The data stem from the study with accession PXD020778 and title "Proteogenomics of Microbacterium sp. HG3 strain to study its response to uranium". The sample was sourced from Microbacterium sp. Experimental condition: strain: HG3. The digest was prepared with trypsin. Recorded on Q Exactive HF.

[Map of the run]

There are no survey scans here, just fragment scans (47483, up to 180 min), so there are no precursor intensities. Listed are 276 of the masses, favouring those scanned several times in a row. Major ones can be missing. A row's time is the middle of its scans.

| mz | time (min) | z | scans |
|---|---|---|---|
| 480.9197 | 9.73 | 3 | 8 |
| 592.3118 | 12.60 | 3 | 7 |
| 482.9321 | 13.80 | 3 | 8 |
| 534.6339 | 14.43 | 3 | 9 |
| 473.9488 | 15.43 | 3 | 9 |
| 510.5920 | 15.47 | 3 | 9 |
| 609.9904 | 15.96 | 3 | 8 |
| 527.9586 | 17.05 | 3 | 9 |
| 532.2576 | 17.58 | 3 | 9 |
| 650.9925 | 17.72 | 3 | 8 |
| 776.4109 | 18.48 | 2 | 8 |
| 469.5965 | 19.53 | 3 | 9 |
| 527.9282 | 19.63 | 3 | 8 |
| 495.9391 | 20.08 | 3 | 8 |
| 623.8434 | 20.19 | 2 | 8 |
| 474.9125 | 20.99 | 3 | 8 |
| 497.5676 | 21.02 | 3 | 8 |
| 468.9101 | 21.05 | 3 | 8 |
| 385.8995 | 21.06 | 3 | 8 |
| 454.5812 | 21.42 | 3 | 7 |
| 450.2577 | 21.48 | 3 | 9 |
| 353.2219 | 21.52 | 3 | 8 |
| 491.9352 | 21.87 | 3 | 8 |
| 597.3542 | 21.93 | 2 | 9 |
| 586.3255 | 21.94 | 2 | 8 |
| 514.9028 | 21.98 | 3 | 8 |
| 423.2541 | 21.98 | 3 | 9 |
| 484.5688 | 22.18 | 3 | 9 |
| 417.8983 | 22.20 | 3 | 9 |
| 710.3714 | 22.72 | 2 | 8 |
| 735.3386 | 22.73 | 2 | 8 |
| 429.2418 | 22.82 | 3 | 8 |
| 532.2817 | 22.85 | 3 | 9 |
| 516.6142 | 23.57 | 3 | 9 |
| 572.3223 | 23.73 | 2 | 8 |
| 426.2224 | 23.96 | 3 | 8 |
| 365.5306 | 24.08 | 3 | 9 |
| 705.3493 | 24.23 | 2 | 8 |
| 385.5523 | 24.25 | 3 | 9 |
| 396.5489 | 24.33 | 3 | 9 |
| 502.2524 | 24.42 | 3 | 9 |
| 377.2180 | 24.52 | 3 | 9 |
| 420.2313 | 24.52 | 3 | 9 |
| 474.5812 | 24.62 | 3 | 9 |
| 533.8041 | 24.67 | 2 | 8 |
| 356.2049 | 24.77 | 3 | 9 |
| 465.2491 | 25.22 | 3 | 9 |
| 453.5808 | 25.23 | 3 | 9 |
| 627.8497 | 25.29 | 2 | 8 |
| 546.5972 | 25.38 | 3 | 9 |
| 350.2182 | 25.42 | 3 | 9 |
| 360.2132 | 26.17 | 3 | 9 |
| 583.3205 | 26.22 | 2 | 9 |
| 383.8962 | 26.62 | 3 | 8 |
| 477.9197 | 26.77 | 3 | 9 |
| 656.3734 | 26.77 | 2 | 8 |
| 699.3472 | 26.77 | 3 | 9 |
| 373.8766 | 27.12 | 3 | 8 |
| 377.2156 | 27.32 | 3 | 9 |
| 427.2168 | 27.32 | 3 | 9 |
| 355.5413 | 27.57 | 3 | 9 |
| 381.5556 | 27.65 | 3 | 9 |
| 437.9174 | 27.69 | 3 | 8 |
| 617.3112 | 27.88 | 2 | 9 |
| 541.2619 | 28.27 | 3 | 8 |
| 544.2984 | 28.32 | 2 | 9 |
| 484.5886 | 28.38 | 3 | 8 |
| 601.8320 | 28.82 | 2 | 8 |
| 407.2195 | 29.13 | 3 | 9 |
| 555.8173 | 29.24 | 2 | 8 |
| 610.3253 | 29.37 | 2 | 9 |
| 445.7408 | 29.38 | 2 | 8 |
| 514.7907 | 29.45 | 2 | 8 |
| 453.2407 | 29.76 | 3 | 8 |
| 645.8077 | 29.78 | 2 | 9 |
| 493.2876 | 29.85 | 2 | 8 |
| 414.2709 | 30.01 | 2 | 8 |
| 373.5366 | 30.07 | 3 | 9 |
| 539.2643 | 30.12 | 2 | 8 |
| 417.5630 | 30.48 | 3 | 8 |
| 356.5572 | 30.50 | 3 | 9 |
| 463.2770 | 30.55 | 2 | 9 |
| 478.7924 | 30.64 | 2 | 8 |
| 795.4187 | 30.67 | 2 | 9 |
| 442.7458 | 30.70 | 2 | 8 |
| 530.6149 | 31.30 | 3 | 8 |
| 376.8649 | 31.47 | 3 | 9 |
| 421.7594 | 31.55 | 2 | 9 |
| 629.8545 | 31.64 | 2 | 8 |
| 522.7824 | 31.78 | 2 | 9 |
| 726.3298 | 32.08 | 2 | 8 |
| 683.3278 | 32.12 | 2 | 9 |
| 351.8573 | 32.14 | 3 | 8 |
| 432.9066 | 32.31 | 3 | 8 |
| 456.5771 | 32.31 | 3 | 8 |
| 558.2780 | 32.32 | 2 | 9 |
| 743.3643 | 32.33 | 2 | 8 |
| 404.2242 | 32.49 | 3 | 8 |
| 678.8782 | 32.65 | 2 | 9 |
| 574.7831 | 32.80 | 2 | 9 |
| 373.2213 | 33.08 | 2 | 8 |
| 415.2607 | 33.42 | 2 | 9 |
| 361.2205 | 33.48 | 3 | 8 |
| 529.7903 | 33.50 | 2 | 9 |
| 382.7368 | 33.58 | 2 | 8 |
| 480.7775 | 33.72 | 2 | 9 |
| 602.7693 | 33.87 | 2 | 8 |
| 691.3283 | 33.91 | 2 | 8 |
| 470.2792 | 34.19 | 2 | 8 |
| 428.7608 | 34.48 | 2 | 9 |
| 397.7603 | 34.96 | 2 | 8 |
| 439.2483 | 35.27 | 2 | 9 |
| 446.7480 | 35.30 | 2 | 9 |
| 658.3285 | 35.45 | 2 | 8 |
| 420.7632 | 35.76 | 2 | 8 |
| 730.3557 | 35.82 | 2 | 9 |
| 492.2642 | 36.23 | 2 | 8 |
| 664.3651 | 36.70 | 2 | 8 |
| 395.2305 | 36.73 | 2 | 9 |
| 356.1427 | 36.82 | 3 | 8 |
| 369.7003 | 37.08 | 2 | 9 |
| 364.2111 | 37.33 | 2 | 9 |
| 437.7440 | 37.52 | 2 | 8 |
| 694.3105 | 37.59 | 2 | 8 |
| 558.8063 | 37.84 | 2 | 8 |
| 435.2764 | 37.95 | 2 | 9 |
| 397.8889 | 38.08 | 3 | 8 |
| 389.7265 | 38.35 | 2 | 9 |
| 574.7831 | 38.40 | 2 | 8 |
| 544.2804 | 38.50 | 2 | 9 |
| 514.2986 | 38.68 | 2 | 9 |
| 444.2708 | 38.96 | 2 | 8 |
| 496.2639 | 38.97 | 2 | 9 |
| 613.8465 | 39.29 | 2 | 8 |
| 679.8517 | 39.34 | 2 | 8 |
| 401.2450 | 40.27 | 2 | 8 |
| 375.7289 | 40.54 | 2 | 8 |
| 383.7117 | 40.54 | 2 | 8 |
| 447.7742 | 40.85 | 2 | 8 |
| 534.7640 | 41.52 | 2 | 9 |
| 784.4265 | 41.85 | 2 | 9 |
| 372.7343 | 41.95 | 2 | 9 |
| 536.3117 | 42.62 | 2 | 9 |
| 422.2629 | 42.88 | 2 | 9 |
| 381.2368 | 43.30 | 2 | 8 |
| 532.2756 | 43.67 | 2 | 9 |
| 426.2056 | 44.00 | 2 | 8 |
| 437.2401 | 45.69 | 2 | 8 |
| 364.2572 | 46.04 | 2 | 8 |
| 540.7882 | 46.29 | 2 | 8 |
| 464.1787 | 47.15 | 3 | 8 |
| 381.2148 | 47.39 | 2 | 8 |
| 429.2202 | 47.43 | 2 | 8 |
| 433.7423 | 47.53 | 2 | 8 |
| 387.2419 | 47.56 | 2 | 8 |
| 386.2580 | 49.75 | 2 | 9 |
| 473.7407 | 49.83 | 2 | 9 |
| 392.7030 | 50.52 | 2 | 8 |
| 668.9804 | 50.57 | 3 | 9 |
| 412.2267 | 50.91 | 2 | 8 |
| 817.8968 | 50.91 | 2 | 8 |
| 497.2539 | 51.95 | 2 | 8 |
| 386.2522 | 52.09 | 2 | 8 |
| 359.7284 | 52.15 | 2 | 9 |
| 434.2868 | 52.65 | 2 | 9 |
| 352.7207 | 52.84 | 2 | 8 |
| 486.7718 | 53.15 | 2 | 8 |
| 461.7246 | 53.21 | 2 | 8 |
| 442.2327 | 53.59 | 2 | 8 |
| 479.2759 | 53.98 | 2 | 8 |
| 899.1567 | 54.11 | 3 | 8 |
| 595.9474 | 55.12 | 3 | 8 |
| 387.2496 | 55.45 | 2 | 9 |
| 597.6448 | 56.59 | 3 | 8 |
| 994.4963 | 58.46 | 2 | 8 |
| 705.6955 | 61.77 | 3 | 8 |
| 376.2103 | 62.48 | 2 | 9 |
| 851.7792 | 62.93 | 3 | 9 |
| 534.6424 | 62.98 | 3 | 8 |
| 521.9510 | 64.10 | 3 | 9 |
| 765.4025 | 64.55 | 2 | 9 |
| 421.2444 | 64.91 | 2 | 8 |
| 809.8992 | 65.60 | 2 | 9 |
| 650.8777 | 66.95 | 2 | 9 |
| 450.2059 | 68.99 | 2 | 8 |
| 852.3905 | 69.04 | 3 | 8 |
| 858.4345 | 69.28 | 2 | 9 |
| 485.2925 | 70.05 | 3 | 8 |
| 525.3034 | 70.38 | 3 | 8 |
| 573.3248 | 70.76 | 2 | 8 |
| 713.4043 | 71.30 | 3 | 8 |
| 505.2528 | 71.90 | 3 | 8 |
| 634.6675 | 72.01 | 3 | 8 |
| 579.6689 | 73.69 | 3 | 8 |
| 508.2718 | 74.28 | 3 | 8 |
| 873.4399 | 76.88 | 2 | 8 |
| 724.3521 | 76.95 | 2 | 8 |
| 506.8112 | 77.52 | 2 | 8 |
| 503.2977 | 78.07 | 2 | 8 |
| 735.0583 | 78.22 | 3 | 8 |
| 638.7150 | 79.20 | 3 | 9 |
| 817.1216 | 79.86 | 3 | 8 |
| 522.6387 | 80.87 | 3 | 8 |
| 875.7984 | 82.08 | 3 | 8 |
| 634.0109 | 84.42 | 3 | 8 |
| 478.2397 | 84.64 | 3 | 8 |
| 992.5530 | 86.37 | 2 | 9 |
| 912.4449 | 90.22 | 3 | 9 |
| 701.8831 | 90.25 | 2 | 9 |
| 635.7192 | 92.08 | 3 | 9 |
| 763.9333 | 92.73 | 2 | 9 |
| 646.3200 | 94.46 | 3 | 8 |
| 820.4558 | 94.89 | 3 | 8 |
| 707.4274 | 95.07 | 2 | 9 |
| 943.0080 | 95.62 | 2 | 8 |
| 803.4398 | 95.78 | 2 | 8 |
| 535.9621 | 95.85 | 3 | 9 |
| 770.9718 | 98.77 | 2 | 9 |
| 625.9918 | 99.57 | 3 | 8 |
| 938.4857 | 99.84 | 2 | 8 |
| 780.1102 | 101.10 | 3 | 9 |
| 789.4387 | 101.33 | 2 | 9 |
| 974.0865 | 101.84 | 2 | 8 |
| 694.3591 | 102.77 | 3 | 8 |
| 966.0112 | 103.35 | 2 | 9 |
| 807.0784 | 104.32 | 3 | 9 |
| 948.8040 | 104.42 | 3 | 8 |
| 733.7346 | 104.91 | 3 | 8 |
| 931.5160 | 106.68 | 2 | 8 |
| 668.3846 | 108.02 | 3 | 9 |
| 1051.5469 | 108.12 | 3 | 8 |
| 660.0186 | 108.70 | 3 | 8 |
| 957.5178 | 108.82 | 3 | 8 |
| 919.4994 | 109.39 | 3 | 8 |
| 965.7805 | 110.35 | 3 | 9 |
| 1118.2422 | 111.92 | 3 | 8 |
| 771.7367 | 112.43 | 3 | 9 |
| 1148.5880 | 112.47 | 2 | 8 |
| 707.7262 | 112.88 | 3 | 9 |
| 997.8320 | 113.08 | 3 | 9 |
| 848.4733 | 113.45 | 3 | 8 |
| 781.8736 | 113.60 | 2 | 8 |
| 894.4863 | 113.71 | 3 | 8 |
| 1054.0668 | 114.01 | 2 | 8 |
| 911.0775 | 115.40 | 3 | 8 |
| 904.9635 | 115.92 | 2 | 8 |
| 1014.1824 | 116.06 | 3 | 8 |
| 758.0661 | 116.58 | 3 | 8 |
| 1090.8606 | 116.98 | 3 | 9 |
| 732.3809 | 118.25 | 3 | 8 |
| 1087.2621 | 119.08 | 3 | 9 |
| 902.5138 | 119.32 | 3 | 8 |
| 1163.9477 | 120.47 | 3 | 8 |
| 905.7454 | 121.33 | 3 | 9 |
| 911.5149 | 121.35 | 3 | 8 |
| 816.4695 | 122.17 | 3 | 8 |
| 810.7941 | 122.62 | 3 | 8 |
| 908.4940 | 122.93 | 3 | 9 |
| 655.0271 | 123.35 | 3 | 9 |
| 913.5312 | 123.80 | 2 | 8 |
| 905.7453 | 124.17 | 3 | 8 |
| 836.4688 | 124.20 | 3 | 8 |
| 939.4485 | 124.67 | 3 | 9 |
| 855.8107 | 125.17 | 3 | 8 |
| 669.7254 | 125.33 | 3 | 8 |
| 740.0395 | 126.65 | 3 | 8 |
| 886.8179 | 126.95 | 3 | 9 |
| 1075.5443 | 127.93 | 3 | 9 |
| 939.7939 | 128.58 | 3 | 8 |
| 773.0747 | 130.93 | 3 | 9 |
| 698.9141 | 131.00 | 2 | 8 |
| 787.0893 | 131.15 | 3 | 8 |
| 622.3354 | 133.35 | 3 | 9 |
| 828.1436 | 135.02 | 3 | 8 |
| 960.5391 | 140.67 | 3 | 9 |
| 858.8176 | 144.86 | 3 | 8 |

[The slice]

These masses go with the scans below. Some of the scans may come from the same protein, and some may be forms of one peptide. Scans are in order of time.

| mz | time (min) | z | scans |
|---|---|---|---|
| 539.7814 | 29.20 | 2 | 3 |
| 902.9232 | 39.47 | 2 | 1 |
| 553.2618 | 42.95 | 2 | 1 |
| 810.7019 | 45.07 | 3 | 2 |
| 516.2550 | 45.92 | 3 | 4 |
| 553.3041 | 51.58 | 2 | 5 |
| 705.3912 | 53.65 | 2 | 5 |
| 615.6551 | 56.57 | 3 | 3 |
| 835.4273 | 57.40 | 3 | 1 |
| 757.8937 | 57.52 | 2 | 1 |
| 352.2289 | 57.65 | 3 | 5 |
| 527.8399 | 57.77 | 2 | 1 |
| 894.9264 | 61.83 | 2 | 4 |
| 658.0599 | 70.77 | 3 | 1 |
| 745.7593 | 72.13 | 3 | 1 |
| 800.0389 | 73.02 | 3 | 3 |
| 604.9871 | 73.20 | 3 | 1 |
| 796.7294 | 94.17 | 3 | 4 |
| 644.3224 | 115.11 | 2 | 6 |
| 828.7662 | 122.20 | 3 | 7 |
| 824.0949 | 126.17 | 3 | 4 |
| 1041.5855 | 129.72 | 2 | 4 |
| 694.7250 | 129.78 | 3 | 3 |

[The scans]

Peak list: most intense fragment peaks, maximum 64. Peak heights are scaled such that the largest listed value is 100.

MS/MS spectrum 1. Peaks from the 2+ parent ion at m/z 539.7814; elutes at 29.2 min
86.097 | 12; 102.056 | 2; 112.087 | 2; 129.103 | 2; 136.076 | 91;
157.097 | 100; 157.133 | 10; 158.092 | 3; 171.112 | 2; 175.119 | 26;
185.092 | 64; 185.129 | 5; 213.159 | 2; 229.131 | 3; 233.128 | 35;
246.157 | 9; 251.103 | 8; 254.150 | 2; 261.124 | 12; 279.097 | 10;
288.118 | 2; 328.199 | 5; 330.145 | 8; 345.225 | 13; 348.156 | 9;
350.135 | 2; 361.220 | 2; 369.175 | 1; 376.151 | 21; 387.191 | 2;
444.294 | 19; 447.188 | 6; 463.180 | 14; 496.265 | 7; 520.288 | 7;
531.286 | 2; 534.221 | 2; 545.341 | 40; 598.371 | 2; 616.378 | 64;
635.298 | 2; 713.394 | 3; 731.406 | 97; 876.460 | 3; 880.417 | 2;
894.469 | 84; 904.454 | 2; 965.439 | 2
Ranking: {"SPYDATVVAR": 0.99}
Protein: Glutamyl-tRNA(Gln) amidotransferase subunit A (gatA, A0AAJ5VE89, Microbacterium maritypicum)
Fragment ions: 157.10: a2; 731.41: y7; 136.08: Imm-Y; 894.47: y8; 185.09: b2; 616.38: y6; 545.34: y5; 233.13: int(PY-CO); 175.12: y1; 376.15: int(PYD); 444.29: y4; 463.18: b4; 345.23: y3; 261.12: int(PY); 279.10: int(YD); 348.16: b3; 246.16: y2; 330.15: b3-H2O; 251.10: int(YD-CO); 496.27: y9 2+; 447.19: int(PYDA); 328.20: y3-NH3; 229.13: y2-NH3; 876.46: y8-H2O; 713.39: y7-H2O; 158.09: y1-NH3; 598.37: y6-H2O; 350.14: int(YDA); 288.12: int(DAT); 112.09: Imm-R-NH3; 534.22: b5; 387.19: int(DATV); 171.11: int(VA)

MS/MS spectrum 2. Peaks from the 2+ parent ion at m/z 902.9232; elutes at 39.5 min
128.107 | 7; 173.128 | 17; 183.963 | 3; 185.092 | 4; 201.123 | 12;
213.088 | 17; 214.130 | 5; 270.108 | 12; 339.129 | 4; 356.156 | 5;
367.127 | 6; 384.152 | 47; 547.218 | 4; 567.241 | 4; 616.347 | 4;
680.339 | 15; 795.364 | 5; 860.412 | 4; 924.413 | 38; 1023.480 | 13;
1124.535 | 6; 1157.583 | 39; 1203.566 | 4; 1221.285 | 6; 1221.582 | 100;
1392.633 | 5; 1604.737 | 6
Ranking: {"VTPDGNPTVEDVM(ox)SATR": 0.99}
Protein: Glutamyl-tRNA(Gln) amidotransferase subunit A (gatA, A0AAJ5VE89, Microbacterium maritypicum)
Fragment ions: 1221.58: y11; 384.15: int(PDGN); 1157.58: y11-CH4SO; 924.41: y8; 173.13: a2; 213.09: int(PD); 680.34: y6; 1023.48: y9; 270.11: int(PDG); 201.12: b2; 1604.74: y15; 1124.54: y10; 795.36: y7; 1392.63: y13; 1203.57: y11-H2O; 860.41: y8-CH4SO; 616.35: y6-CH4SO; 567.24: b6-NH3; 185.09: int(PD-CO)

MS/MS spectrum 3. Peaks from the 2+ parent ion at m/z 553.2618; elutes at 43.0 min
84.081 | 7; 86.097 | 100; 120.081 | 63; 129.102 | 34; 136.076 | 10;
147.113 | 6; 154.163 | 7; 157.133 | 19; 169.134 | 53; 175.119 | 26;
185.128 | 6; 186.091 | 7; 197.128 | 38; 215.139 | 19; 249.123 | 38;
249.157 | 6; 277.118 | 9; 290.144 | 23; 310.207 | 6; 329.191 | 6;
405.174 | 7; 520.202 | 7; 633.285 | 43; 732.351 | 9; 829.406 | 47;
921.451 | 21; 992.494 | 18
Ranking: {"FEPVLDDDR": 0.50, "FEPVIDDDR": 0.50}
Mass alone cannot separate the I and L versions.
Protein: Multifunctional oxoglutarate decarboxylase/oxoglutarate dehydrogenase thiamine pyrophosphate-binding subunit/dihydrolipoyllysine-residue succinyltransferase subunit (NMQ05_11185, A0ACD4B2P6, Microbacterium maritypicum)
Fragment ions under the best match: 86.10: Imm-L/I; 120.08: Imm-F; 169.13: int(PV-CO); 829.41: y7; 633.29: y5; 249.12: a2; 197.13: int(PV); 175.12: y1; 290.14: y2; 732.35: y6; 277.12: b2; 405.17: y3; 520.20: y4

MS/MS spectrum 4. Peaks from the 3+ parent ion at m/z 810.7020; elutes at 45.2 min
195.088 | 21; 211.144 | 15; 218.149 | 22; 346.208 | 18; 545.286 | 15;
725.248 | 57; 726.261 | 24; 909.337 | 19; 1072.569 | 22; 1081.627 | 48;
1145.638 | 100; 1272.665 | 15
Ranking: {"GHNEGDDPSM(ox)TQPLM(ox)TDLIQAK": 0.90}
Protein: Multifunctional oxoglutarate decarboxylase/oxoglutarate dehydrogenase thiamine pyrophosphate-binding subunit/dihydrolipoyllysine-residue succinyltransferase subunit (NMQ05_11185, A0ACD4B2P6, Microbacterium maritypicum)
Fragment ions: 1145.64: y10; 725.25: b7; 1081.63: y10-CH4SO; 218.15: y2; 195.09: b2; 909.34: b9; 346.21: y3; 211.14: int(PL)

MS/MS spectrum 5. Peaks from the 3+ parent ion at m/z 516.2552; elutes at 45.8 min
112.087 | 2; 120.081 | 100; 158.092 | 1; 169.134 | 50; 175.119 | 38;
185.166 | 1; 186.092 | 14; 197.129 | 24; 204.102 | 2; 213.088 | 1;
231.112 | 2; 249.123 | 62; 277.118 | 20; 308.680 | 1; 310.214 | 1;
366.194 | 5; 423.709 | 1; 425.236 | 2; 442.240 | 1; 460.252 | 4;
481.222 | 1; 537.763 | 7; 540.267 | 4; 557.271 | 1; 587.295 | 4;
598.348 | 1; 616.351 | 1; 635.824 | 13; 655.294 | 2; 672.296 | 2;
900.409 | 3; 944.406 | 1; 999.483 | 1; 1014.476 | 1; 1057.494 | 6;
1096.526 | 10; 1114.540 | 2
Ranking: {"FEPVLDDDRGIDR": 0.35, "FEPVIDDDRGLDR": 0.30, "FEPVLDDDRGLDR": 0.30}
Mass alone cannot separate the I and L versions.
Protein: Multifunctional oxoglutarate decarboxylase/oxoglutarate dehydrogenase thiamine pyrophosphate-binding subunit/dihydrolipoyllysine-residue succinyltransferase subunit (NMQ05_11185, A0ACD4B2P6, Microbacterium maritypicum)
Fragment ions under the best match: 120.08: Imm-F; 249.12: a2; 169.13: int(PV-CO); 175.12: y1; 197.13: int(PV); 277.12: b2; 635.82: y11 2+; 537.76: y9 2+; 1057.49: y9-NH3; 366.19: y6 2+; 587.30: y10 2+; 540.27: int(PVLDD); 460.25: y4; 112.09: Imm-R-NH3; 655.29: int(PVLDDD); 310.21: int(PVL); 423.71: y7 2+; 944.41: y8-NH3; 616.35: y5; 308.68: y5 2+; 158.09: y1-NH3; 598.35: y5-H2O; 442.24: y4-H2O; 481.22: y8 2+

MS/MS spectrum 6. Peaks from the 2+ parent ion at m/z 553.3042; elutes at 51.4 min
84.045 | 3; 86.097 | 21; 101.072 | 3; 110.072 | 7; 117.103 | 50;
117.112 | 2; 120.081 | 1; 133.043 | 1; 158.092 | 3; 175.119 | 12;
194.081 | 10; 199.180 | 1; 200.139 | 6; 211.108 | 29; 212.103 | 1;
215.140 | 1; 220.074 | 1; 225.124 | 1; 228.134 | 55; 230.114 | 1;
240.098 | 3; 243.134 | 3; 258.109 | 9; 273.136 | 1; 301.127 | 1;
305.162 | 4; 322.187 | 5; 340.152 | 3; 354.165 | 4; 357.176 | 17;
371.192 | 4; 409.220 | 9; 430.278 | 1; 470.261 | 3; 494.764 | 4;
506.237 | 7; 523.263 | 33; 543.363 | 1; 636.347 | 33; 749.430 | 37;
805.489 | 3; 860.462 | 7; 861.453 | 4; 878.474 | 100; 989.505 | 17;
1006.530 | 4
Ranking: {"VQELINSFR": 0.99}
Protein: Multifunctional oxoglutarate decarboxylase/oxoglutarate dehydrogenase thiamine pyrophosphate-binding subunit/dihydrolipoyllysine-residue succinyltransferase subunit (NMQ05_11185, A0ACD4B2P6, Microbacterium maritypicum)
Fragment ions: 878.47: y7; 228.13: b2; 749.43: y6; 523.26: y4; 636.35: y5; 211.11: b2-NH3; 86.10: Imm-L/I; 357.18: b3; 989.51: y8-NH3; 175.12: y1; 258.11: int(QE); 409.22: y3; 506.24: y4-NH3; 860.46: y7-H2O; 200.14: a2; 322.19: y2; 1006.53: y8; 494.76: y8-H2O 2+; 861.45: y7-NH3; 371.19: int(QEL); 305.16: y2-NH3; 240.10: int(QE-H2O); 84.05: Imm-E-H2O; 243.13: int(EL); 340.15: b3-NH3; 101.07: Imm-Q; 470.26: b4; 158.09: y1-NH3; 230.11: int(QE-CO); 120.08: Imm-F; 215.14: int(EL-CO); 225.12: int(EL-H2O)

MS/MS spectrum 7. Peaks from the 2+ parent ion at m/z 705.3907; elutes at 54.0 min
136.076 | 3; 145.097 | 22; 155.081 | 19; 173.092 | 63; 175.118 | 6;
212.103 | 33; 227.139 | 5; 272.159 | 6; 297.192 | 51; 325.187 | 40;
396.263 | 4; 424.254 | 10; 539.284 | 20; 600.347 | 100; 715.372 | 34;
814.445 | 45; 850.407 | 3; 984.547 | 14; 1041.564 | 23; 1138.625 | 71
Ranking: {"TAVPGGIVDPVASAR": 0.99}
Protein: Uncharacterized protein (NMQ05_16310, A0ACD4B5J6, Microbacterium maritypicum)
Fragment ions: 600.35: y6; 1138.63: y12; 173.09: b2; 814.45: y8; 325.19: int(AVPG); 715.37: y7; 212.10: int(PGG); 1041.56: y11; 145.10: a2; 539.28: int(PGGIVD); 155.08: b2-H2O; 984.55: y10; 424.25: int(PGGIV); 175.12: y1; 272.16: b3

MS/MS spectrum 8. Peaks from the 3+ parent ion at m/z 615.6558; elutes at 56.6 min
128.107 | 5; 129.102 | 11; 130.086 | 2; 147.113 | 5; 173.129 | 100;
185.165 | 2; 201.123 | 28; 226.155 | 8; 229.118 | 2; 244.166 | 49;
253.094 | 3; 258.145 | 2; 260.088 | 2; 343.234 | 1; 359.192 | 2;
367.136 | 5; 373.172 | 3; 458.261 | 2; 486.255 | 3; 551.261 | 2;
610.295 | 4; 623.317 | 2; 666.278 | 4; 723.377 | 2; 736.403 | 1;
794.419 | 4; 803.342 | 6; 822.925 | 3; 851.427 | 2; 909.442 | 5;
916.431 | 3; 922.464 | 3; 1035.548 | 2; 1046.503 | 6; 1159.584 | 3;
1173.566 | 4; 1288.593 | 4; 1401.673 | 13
Ranking: {"TVLDSGLLHDAIGGHDPK": 0.99}
Protein: Glutamyl-tRNA(Gln) amidotransferase subunit A (gatA, A0AAJ5VE89, Microbacterium maritypicum)
Fragment ions: 173.13: a2; 244.17: y2; 201.12: b2; 129.10: y1-H2O; 226.16: y2-H2O; 1046.50: y10; 147.11: y1; 909.44: y9; 367.14: int(GGHD); 610.30: y6; 794.42: y8; 373.17: int(LDSG); 253.09: int(HD); 1159.58: y11; 822.93: y16 2+; 130.09: y1-NH3; 258.15: int(SGL); 723.38: y7; 260.09: int(DSG); 359.19: y3; 229.12: int(LD)

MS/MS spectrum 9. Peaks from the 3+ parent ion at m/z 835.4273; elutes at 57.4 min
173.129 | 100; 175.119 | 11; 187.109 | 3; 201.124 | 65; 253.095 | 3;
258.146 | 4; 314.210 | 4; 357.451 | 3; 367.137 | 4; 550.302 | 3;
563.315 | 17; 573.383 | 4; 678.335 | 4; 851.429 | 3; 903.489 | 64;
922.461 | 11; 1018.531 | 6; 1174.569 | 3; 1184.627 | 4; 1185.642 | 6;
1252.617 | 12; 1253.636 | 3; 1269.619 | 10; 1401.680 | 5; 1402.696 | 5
Compared with scan 8, the neutral mass is about 659.31 Da heavier. Shared peaks include that scan's b2. Moved by the same mass: that scan's y2 to 903.49 (y8 here), y6 to 1269.62 (y12 here).
Ranking: {"TVLDSGLLHDAIGGHDPKDSTSLR": 0.90}
Protein: Glutamyl-tRNA(Gln) amidotransferase subunit A (gatA, A0AAJ5VE89, Microbacterium maritypicum)
Fragment ions: 173.13: a2; 201.12: b2; 903.49: y8; 563.32: y5; 175.12: y1; 1269.62: y12; 258.15: int(SGL); 367.14: int(GGHD); 314.21: b3; 253.10: int(HD)

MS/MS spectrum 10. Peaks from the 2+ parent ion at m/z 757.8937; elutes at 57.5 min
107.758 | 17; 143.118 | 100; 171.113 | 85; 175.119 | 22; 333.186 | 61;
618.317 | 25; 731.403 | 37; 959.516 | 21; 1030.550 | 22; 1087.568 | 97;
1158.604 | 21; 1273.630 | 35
Ranking: {"AVADAGADIIAVDGTR": 0.99}
Fragment ions: 143.12: a2; 1087.57: y11; 171.11: b2; 333.19: y3; 731.40: y7; 1273.63: y13; 618.32: y6; 175.12: y1; 1030.55: y10; 1158.60: y12; 959.52: y9

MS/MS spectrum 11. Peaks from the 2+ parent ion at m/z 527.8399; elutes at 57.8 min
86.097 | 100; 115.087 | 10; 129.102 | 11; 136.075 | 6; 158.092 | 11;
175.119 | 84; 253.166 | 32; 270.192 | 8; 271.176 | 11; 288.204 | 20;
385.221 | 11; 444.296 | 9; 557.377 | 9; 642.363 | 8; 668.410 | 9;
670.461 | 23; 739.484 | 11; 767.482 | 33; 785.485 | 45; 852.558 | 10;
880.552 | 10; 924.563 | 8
Ranking: {"LRDILGVLR": 0.99}
Protein: Multifunctional oxoglutarate decarboxylase/oxoglutarate dehydrogenase thiamine pyrophosphate-binding subunit/dihydrolipoyllysine-residue succinyltransferase subunit (NMQ05_11185, A0ACD4B2P6, Microbacterium maritypicum)
Fragment ions: 86.10: Imm-L/I; 175.12: y1; 785.49: y7; 767.48: b7; 253.17: b2-NH3; 670.46: y6; 288.20: y2; 385.22: b3; 158.09: y1-NH3; 739.48: a7; 271.18: y2-NH3; 880.55: b8; 668.41: b6; 557.38: y5; 444.30: y4; 270.19: b2; 924.56: y8-NH3

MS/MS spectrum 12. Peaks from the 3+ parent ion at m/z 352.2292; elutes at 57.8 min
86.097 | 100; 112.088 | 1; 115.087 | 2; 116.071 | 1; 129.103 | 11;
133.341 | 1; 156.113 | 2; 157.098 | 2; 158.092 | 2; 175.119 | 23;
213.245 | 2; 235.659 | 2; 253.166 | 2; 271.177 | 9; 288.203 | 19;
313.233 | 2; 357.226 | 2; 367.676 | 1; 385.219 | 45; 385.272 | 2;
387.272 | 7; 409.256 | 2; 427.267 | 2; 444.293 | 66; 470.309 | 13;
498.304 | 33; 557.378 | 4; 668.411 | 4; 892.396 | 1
Same neutral mass as scan 11, at another charge and at about the same time. Shared peaks include that scan's b3, b6, y1, y2, y4 and y5.
Ranking: {"LRDILGVLR": 0.99}
Protein: Multifunctional oxoglutarate decarboxylase/oxoglutarate dehydrogenase thiamine pyrophosphate-binding subunit/dihydrolipoyllysine-residue succinyltransferase subunit (NMQ05_11185, A0ACD4B2P6, Microbacterium maritypicum)
Fragment ions: 86.10: Imm-L/I; 444.29: y4; 385.22: b3; 498.30: b4; 175.12: y1; 288.20: y2; 470.31: a4; 129.10: int(GV-CO); 271.18: y2-NH3; 387.27: y3; 668.41: b6; 557.38: y5; 253.17: b2-NH3; 427.27: y4-NH3; 157.10: int(GV); 357.23: a3; 158.09: y1-NH3; 112.09: Imm-R-NH3

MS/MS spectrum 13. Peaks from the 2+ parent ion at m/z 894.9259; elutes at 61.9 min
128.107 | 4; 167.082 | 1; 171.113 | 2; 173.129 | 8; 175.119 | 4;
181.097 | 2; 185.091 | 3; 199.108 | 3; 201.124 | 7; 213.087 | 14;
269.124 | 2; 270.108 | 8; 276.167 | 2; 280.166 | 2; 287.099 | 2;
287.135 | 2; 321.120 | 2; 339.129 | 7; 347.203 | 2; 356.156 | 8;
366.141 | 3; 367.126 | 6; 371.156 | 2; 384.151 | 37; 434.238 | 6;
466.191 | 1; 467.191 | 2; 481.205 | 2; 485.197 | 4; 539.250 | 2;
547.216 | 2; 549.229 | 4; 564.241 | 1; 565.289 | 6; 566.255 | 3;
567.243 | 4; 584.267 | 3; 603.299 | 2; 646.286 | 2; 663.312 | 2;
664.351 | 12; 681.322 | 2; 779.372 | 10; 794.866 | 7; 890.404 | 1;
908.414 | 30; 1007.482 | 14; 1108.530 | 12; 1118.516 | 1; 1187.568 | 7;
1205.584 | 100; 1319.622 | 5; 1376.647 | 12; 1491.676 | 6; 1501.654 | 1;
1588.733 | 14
Relative to scan 2, the neutral mass is about 15.99 Da lighter. The peaks in common include that scan's b2. Shifted by that mass: that scan's y6 to 664.35, y7 to 779.37, y8 to 908.41, y9 to 1007.48, y10 to 1108.53.
Ranking: {"VTPDGNPTVEDVMSATR": 0.99}
Protein: Glutamyl-tRNA(Gln) amidotransferase subunit A (gatA, A0AAJ5VE89, Microbacterium maritypicum)
Fragment ions: 1205.58: y11; 384.15: int(PDGN); 908.41: y8; 213.09: int(PD); 1007.48: y9; 1588.73: y15; 1376.65: y13; 1108.53: y10; 664.35: y6; 779.37: y7; 270.11: int(PDG); 173.13: a2; 1187.57: y11-H2O; 201.12: b2; 794.87: y15 2+; 1491.68: y14; 434.24: y4; 1319.62: y12; 175.12: y1; 567.24: b6-NH3; 566.26: b6-H2O; 584.27: b6; 185.09: int(PD-CO); 199.11: int(TP); 276.17: y2; 681.32: b7; 347.20: y3; 171.11: int(TP-CO); 269.12: int(GNP); 603.30: y11 2+; 181.10: int(TP-H2O); 481.21: int(PDGNP); 663.31: b7-H2O; 280.17: b3-H2O; 371.16: int(TPDG); 287.10: int(DGN); 890.40: y8-H2O

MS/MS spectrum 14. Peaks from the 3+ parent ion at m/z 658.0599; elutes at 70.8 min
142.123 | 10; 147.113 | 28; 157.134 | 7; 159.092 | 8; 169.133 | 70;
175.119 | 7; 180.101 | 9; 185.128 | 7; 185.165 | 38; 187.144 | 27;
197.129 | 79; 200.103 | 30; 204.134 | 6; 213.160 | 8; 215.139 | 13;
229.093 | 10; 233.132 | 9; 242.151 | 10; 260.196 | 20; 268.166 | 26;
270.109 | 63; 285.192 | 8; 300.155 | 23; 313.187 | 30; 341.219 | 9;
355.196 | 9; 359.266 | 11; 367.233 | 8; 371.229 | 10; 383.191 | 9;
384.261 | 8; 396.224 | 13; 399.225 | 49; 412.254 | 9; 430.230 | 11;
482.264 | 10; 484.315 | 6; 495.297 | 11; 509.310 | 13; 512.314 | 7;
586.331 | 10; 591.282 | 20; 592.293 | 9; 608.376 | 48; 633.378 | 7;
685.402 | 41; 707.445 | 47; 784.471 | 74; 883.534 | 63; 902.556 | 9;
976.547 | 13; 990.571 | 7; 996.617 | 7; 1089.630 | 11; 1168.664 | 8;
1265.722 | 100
Ranking: {"VPVAQLVPGDIVVVRPGEK": 0.98}
Fragment ions: 1265.72: y12; 197.13: b2; 784.47: y7; 169.13: a2; 270.11: int(PGD); 883.53: y8; 608.38: b6; 707.45: b7; 685.40: y6; 185.17: int(LV-CO); 200.10: int(AQ); 313.19: int(AQL); 147.11: y1; 268.17: int(PVA); 976.55: b10; 509.31: int(PVAQL); 396.22: int(PVAQ); 1089.63: b11; 495.30: b5; 430.23: y4; 586.33: y5; 482.26: int(PGDIV); 242.15: int(QL); 341.22: int(QLV); 412.25: int(VAQL); 383.19: int(PGDI); 213.16: int(LV); 367.23: b4; 1168.66: y11; 996.62: y9

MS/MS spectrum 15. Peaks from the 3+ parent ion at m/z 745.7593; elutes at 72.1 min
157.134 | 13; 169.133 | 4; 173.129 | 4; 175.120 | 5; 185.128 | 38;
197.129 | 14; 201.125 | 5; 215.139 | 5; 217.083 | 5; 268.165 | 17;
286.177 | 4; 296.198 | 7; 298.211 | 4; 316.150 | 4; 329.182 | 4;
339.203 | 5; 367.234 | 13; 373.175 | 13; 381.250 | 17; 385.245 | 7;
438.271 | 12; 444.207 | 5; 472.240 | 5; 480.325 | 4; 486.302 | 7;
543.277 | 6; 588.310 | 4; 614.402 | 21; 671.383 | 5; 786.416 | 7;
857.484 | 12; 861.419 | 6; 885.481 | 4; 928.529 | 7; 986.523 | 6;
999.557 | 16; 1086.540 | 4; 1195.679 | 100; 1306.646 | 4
Ranking: {"IALTVAGVTDVPVAAGADKPLTR": 0.90}
Fragment ions: 1195.68: y12; 185.13: b2; 614.40: y5; 268.17: int(PVA); 381.25: b4-H2O; 999.56: y10; 197.13: int(VP); 157.13: a2; 367.23: int(VPVA); 857.48: y8; 385.25: int(ALTV); 928.53: y9; 486.30: y4; 296.20: int(VPV); 215.14: int(LT); 201.13: int(TV); 339.20: int(PVAA); 217.08: int(TD); 175.12: y1; 316.15: int(VTD); 169.13: int(VP-CO); 173.13: int(TV-CO); 286.18: int(ALT); 480.33: b5-H2O; 329.18: int(TVAG); 298.21: b3

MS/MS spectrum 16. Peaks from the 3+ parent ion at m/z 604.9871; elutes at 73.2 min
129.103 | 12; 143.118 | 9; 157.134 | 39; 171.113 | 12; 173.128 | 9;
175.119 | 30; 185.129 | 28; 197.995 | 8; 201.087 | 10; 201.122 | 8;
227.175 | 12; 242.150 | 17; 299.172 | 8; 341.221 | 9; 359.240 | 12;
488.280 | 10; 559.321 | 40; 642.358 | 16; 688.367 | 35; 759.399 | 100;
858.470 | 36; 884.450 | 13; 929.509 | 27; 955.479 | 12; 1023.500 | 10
Ranking: {"IAGVAGDTAQAVAEAELAR": 0.99}
Fragment ions: 759.40: y7; 559.32: y5; 157.13: a2; 858.47: y8; 688.37: y6; 175.12: y1; 185.13: b2; 929.51: y9; 242.15: b3; 884.45: b10; 359.24: y3; 955.48: b11; 171.11: int(VA); 201.09: int(AE); 488.28: y4; 341.22: b4; 143.12: int(VA-CO); 299.17: int(QAV)

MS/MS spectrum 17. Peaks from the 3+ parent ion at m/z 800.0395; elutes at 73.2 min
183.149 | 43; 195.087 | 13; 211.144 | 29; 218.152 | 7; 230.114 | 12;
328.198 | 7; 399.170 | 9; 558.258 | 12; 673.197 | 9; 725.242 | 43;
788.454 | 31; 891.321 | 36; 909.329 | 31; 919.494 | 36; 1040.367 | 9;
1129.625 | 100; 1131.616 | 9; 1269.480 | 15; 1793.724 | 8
Compared with scan 4, this peptide measures about 31.99 Da lighter. Shared peaks include that scan's b2, b7, b9 and y2.
Ranking: {"GHNEGDDPSMTQPLMTDLIQAK": 0.65, "GHNEGDDPSMTQPLMTNLIEAK": 0.20}
Different peptides fit this precursor.
Protein: Multifunctional oxoglutarate decarboxylase/oxoglutarate dehydrogenase thiamine pyrophosphate-binding subunit/dihydrolipoyllysine-residue succinyltransferase subunit (NMQ05_11185, A0ACD4B2P6, Microbacterium maritypicum), if the peptide is right
Fragment ions under the best match: 1129.63: y10; 725.24: b7; 183.15: int(PL-CO); 891.32: b9-H2O; 919.49: y8; 909.33: b9; 788.45: y7; 211.14: int(PL); 1269.48: b12; 195.09: b2; 558.26: int(PLMTD); 230.11: int(TQ); 1040.37: b10; 218.15: y2; 328.20: y3-H2O

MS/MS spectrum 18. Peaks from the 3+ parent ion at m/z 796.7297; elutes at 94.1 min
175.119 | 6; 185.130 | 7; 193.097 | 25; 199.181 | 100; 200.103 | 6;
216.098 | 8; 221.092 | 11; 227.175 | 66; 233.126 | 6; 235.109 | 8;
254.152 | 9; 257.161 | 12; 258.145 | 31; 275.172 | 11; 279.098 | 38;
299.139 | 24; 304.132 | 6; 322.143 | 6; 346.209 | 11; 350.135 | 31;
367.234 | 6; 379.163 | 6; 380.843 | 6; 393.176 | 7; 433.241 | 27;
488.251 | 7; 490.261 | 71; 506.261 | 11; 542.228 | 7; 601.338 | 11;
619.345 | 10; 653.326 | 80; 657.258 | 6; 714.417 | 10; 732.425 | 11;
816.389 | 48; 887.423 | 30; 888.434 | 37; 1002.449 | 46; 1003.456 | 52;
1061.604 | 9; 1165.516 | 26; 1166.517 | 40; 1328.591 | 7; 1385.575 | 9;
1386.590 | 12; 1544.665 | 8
Ranking: {"IILGTYALSAGYYDAYYGSAQK": 0.99}
Protein: Glutamyl-tRNA(Gln) amidotransferase subunit A (gatA, A0AAJ5VE89, Microbacterium maritypicum)
Fragment ions: 199.18: a2; 653.33: y6; 490.26: y5; 227.18: b2; 1003.46: y9 13C; 816.39: y7; 1002.45: y9; 279.10: int(YD); 258.15: y2-NH3; 350.14: int(YDA); 887.42: y8; 433.24: y4; 1165.52: y10; 193.10: int(GY-CO); 257.16: y2-H2O; 346.21: y3; 221.09: int(GY); 275.17: y2; 732.43: b7; 714.42: b7-H2O; 235.11: int(YA); 216.10: int(SAG); 185.13: int(AL); 1328.59: y11; 393.18: int(GTYA); 379.16: int(SAGY); 200.10: int(AQ)

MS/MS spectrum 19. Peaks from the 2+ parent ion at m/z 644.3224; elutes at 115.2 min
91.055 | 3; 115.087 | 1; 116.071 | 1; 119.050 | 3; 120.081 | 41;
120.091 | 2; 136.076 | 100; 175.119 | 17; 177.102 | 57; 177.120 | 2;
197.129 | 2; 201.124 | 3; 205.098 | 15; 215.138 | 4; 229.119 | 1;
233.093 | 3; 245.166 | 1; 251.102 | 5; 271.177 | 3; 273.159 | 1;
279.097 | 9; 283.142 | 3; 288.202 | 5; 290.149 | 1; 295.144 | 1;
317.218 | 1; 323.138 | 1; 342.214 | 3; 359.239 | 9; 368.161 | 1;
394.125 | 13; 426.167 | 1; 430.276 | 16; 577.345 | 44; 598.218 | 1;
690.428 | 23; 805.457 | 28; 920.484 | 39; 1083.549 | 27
Ranking: {"GFYDDIFAALR": 0.99}
Protein: Multifunctional oxoglutarate decarboxylase/oxoglutarate dehydrogenase thiamine pyrophosphate-binding subunit/dihydrolipoyllysine-residue succinyltransferase subunit (NMQ05_11185, A0ACD4B2P6, Microbacterium maritypicum)
Fragment ions: 136.08: Imm-Y; 177.10: a2; 577.35: y5; 120.08: Imm-F; 920.48: y8; 805.46: y7; 1083.55: y9; 690.43: y6; 175.12: y1; 430.28: y4; 205.10: b2; 394.13: int(YDD); 279.10: int(YD); 359.24: y3; 288.20: y2; 251.10: int(YD-CO); 271.18: y2-NH3; 342.21: y3-NH3; 201.12: int(DI-CO); 368.16: b3; 290.15: int(FAA); 229.12: int(DI); 598.22: b5; 426.17: int(FYD)

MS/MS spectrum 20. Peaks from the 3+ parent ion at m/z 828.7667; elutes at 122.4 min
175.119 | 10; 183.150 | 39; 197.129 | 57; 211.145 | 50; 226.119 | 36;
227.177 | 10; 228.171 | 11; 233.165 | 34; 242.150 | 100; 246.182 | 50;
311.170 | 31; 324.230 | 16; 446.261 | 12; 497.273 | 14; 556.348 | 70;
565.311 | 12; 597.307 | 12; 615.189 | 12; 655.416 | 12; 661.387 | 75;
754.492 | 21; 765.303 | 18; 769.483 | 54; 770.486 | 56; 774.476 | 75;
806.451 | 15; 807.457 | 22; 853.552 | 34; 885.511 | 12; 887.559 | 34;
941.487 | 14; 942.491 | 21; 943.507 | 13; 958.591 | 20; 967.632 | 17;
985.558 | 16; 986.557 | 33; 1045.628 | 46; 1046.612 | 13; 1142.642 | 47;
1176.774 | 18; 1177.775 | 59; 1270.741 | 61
Ranking: not identified

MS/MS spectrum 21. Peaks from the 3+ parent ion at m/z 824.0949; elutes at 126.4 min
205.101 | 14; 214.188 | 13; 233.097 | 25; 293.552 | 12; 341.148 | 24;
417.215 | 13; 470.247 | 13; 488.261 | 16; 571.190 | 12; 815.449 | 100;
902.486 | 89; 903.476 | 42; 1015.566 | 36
Ranking: {"TMLAALGLDTPGADGALSPVEALMR": 0.90}
Fragment ions: 815.45: y7; 902.49: y8; 1015.57: y9; 233.10: b2; 341.15: int(PGAD); 488.26: b5; 205.10: a2; 470.25: b5-H2O; 417.22: b4

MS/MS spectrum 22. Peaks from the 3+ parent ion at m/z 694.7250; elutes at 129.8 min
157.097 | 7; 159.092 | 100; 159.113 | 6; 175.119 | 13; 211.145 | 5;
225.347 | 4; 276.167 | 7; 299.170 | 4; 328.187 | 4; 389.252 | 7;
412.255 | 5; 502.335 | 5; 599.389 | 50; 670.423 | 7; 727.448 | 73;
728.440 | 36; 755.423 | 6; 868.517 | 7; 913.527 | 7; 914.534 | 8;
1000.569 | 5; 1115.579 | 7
Ranking: {"VGAALETLLVDSWGAPLLTR": 0.99}
Protein: Glutamyl-tRNA(Gln) amidotransferase subunit A (gatA, A0AAJ5VE89, Microbacterium maritypicum)
Fragment ions: 159.09: Imm-W; 727.45: y7; 599.39: y5; 175.12: y1; 914.53: y8 13C; 389.25: y3; 1115.58: y10; 670.42: y6; 913.53: y8; 868.52: b9; 157.10: b2; 276.17: y2; 755.42: b8; 502.34: y4; 211.15: int(PL); 412.26: b5; 1000.57: y9; 328.19: int(LVD); 299.17: b4

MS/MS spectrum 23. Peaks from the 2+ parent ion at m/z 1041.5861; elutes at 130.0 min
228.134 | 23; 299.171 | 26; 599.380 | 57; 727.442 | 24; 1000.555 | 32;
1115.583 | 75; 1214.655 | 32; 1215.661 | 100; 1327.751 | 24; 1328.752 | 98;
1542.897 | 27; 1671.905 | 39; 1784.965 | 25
The same neutral mass as scan 22, in a different charge state and at about the same time. Shared peaks include that scan's b4, y5, y7, y9 and y10.
Ranking: {"VGAALETLLVDSWGAPLLTR": 0.90}
Protein: Glutamyl-tRNA(Gln) amidotransferase subunit A (gatA, A0AAJ5VE89, Microbacterium maritypicum)
Fragment ions: 1115.58: y10; 599.38: y5; 1214.66: y11; 1000.56: y9; 299.17: b4; 1327.75: y12; 727.44: y7; 228.13: b3

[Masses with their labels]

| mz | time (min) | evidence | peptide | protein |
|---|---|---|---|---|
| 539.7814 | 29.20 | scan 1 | SPYDATVVAR | gatA |
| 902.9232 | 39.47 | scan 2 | VTPDGNPTVEDVM(ox)SATR | gatA |
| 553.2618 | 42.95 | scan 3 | FEPVLDDDR (I or L uncertain) | Multifunctional oxoglutarate decarboxylase/oxoglutarate dehydrogenase thiamine pyrophosphate-binding subunit/dihydrolipoyllysine-residue succinyltransferase subunit (A0ACD4B2P6) |
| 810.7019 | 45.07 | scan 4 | GHNEGDDPSM(ox)TQPLM(ox)TDLIQAK | Multifunctional oxoglutarate decarboxylase/oxoglutarate dehydrogenase thiamine pyrophosphate-binding subunit/dihydrolipoyllysine-residue succinyltransferase subunit (A0ACD4B2P6) |
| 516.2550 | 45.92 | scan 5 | FEPVLDDDRGIDR (I or L uncertain) | Multifunctional oxoglutarate decarboxylase/oxoglutarate dehydrogenase thiamine pyrophosphate-binding subunit/dihydrolipoyllysine-residue succinyltransferase subunit (A0ACD4B2P6) |
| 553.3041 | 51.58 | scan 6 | VQELINSFR | Multifunctional oxoglutarate decarboxylase/oxoglutarate dehydrogenase thiamine pyrophosphate-binding subunit/dihydrolipoyllysine-residue succinyltransferase subunit (A0ACD4B2P6) |
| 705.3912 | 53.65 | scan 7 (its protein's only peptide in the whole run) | TAVPGGIVDPVASAR | Uncharacterized protein (A0ACD4B5J6) (rests on one peptide) |
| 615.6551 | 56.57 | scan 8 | TVLDSGLLHDAIGGHDPK | gatA |
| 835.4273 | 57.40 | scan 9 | TVLDSGLLHDAIGGHDPKDSTSLR | gatA |
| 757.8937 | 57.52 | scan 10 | AVADAGADIIAVDGTR | - |
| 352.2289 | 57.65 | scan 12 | LRDILGVLR | Multifunctional oxoglutarate decarboxylase/oxoglutarate dehydrogenase thiamine pyrophosphate-binding subunit/dihydrolipoyllysine-residue succinyltransferase subunit (A0ACD4B2P6) |
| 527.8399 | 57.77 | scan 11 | LRDILGVLR | Multifunctional oxoglutarate decarboxylase/oxoglutarate dehydrogenase thiamine pyrophosphate-binding subunit/dihydrolipoyllysine-residue succinyltransferase subunit (A0ACD4B2P6) |
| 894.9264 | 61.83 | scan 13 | VTPDGNPTVEDVMSATR | gatA |
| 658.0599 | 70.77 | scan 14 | VPVAQLVPGDIVVVRPGEK | - |
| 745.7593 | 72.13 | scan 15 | IALTVAGVTDVPVAAGADKPLTR | - |
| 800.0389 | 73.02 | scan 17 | GHNEGDDPSMTQPLMTDLIQAK (uncertain) | Multifunctional oxoglutarate decarboxylase/oxoglutarate dehydrogenase thiamine pyrophosphate-binding subunit/dihydrolipoyllysine-residue succinyltransferase subunit (A0ACD4B2P6), if the peptide is right |
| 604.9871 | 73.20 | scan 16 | IAGVAGDTAQAVAEAELAR | - |
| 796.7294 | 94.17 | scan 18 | IILGTYALSAGYYDAYYGSAQK | gatA |
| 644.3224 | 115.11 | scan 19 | GFYDDIFAALR | Multifunctional oxoglutarate decarboxylase/oxoglutarate dehydrogenase thiamine pyrophosphate-binding subunit/dihydrolipoyllysine-residue succinyltransferase subunit (A0ACD4B2P6) |
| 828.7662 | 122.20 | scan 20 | unlabelled | - |
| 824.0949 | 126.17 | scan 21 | TMLAALGLDTPGADGALSPVEALMR | - |
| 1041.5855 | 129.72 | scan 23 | VGAALETLLVDSWGAPLLTR | gatA |
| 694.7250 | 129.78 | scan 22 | VGAALETLLVDSWGAPLLTR | gatA |

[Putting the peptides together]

- Scans 1, 2, 8, 9, 13, 18, 22 and 23: 6 peptides of Glutamyl-tRNA(Gln) amidotransferase subunit A (gatA, A0AAJ5VE89, Microbacterium maritypicum). These scans cover residues 101-110, 219-242, 338-354, 366-387 and 477-496 of its 505 residues.
- Scans 3, 4, 5, 6, 11, 12 and 19: 6 peptides of Multifunctional oxoglutarate decarboxylase/oxoglutarate dehydrogenase thiamine pyrophosphate-binding subunit/dihydrolipoyllysine-residue succinyltransferase subunit (NMQ05_11185, A0ACD4B2P6, Microbacterium maritypicum). These scans cover residues 355-365, 391-399, 450-458, 757-778 and 1096-1108 of its 1228 residues. Scan 17 may belong here too.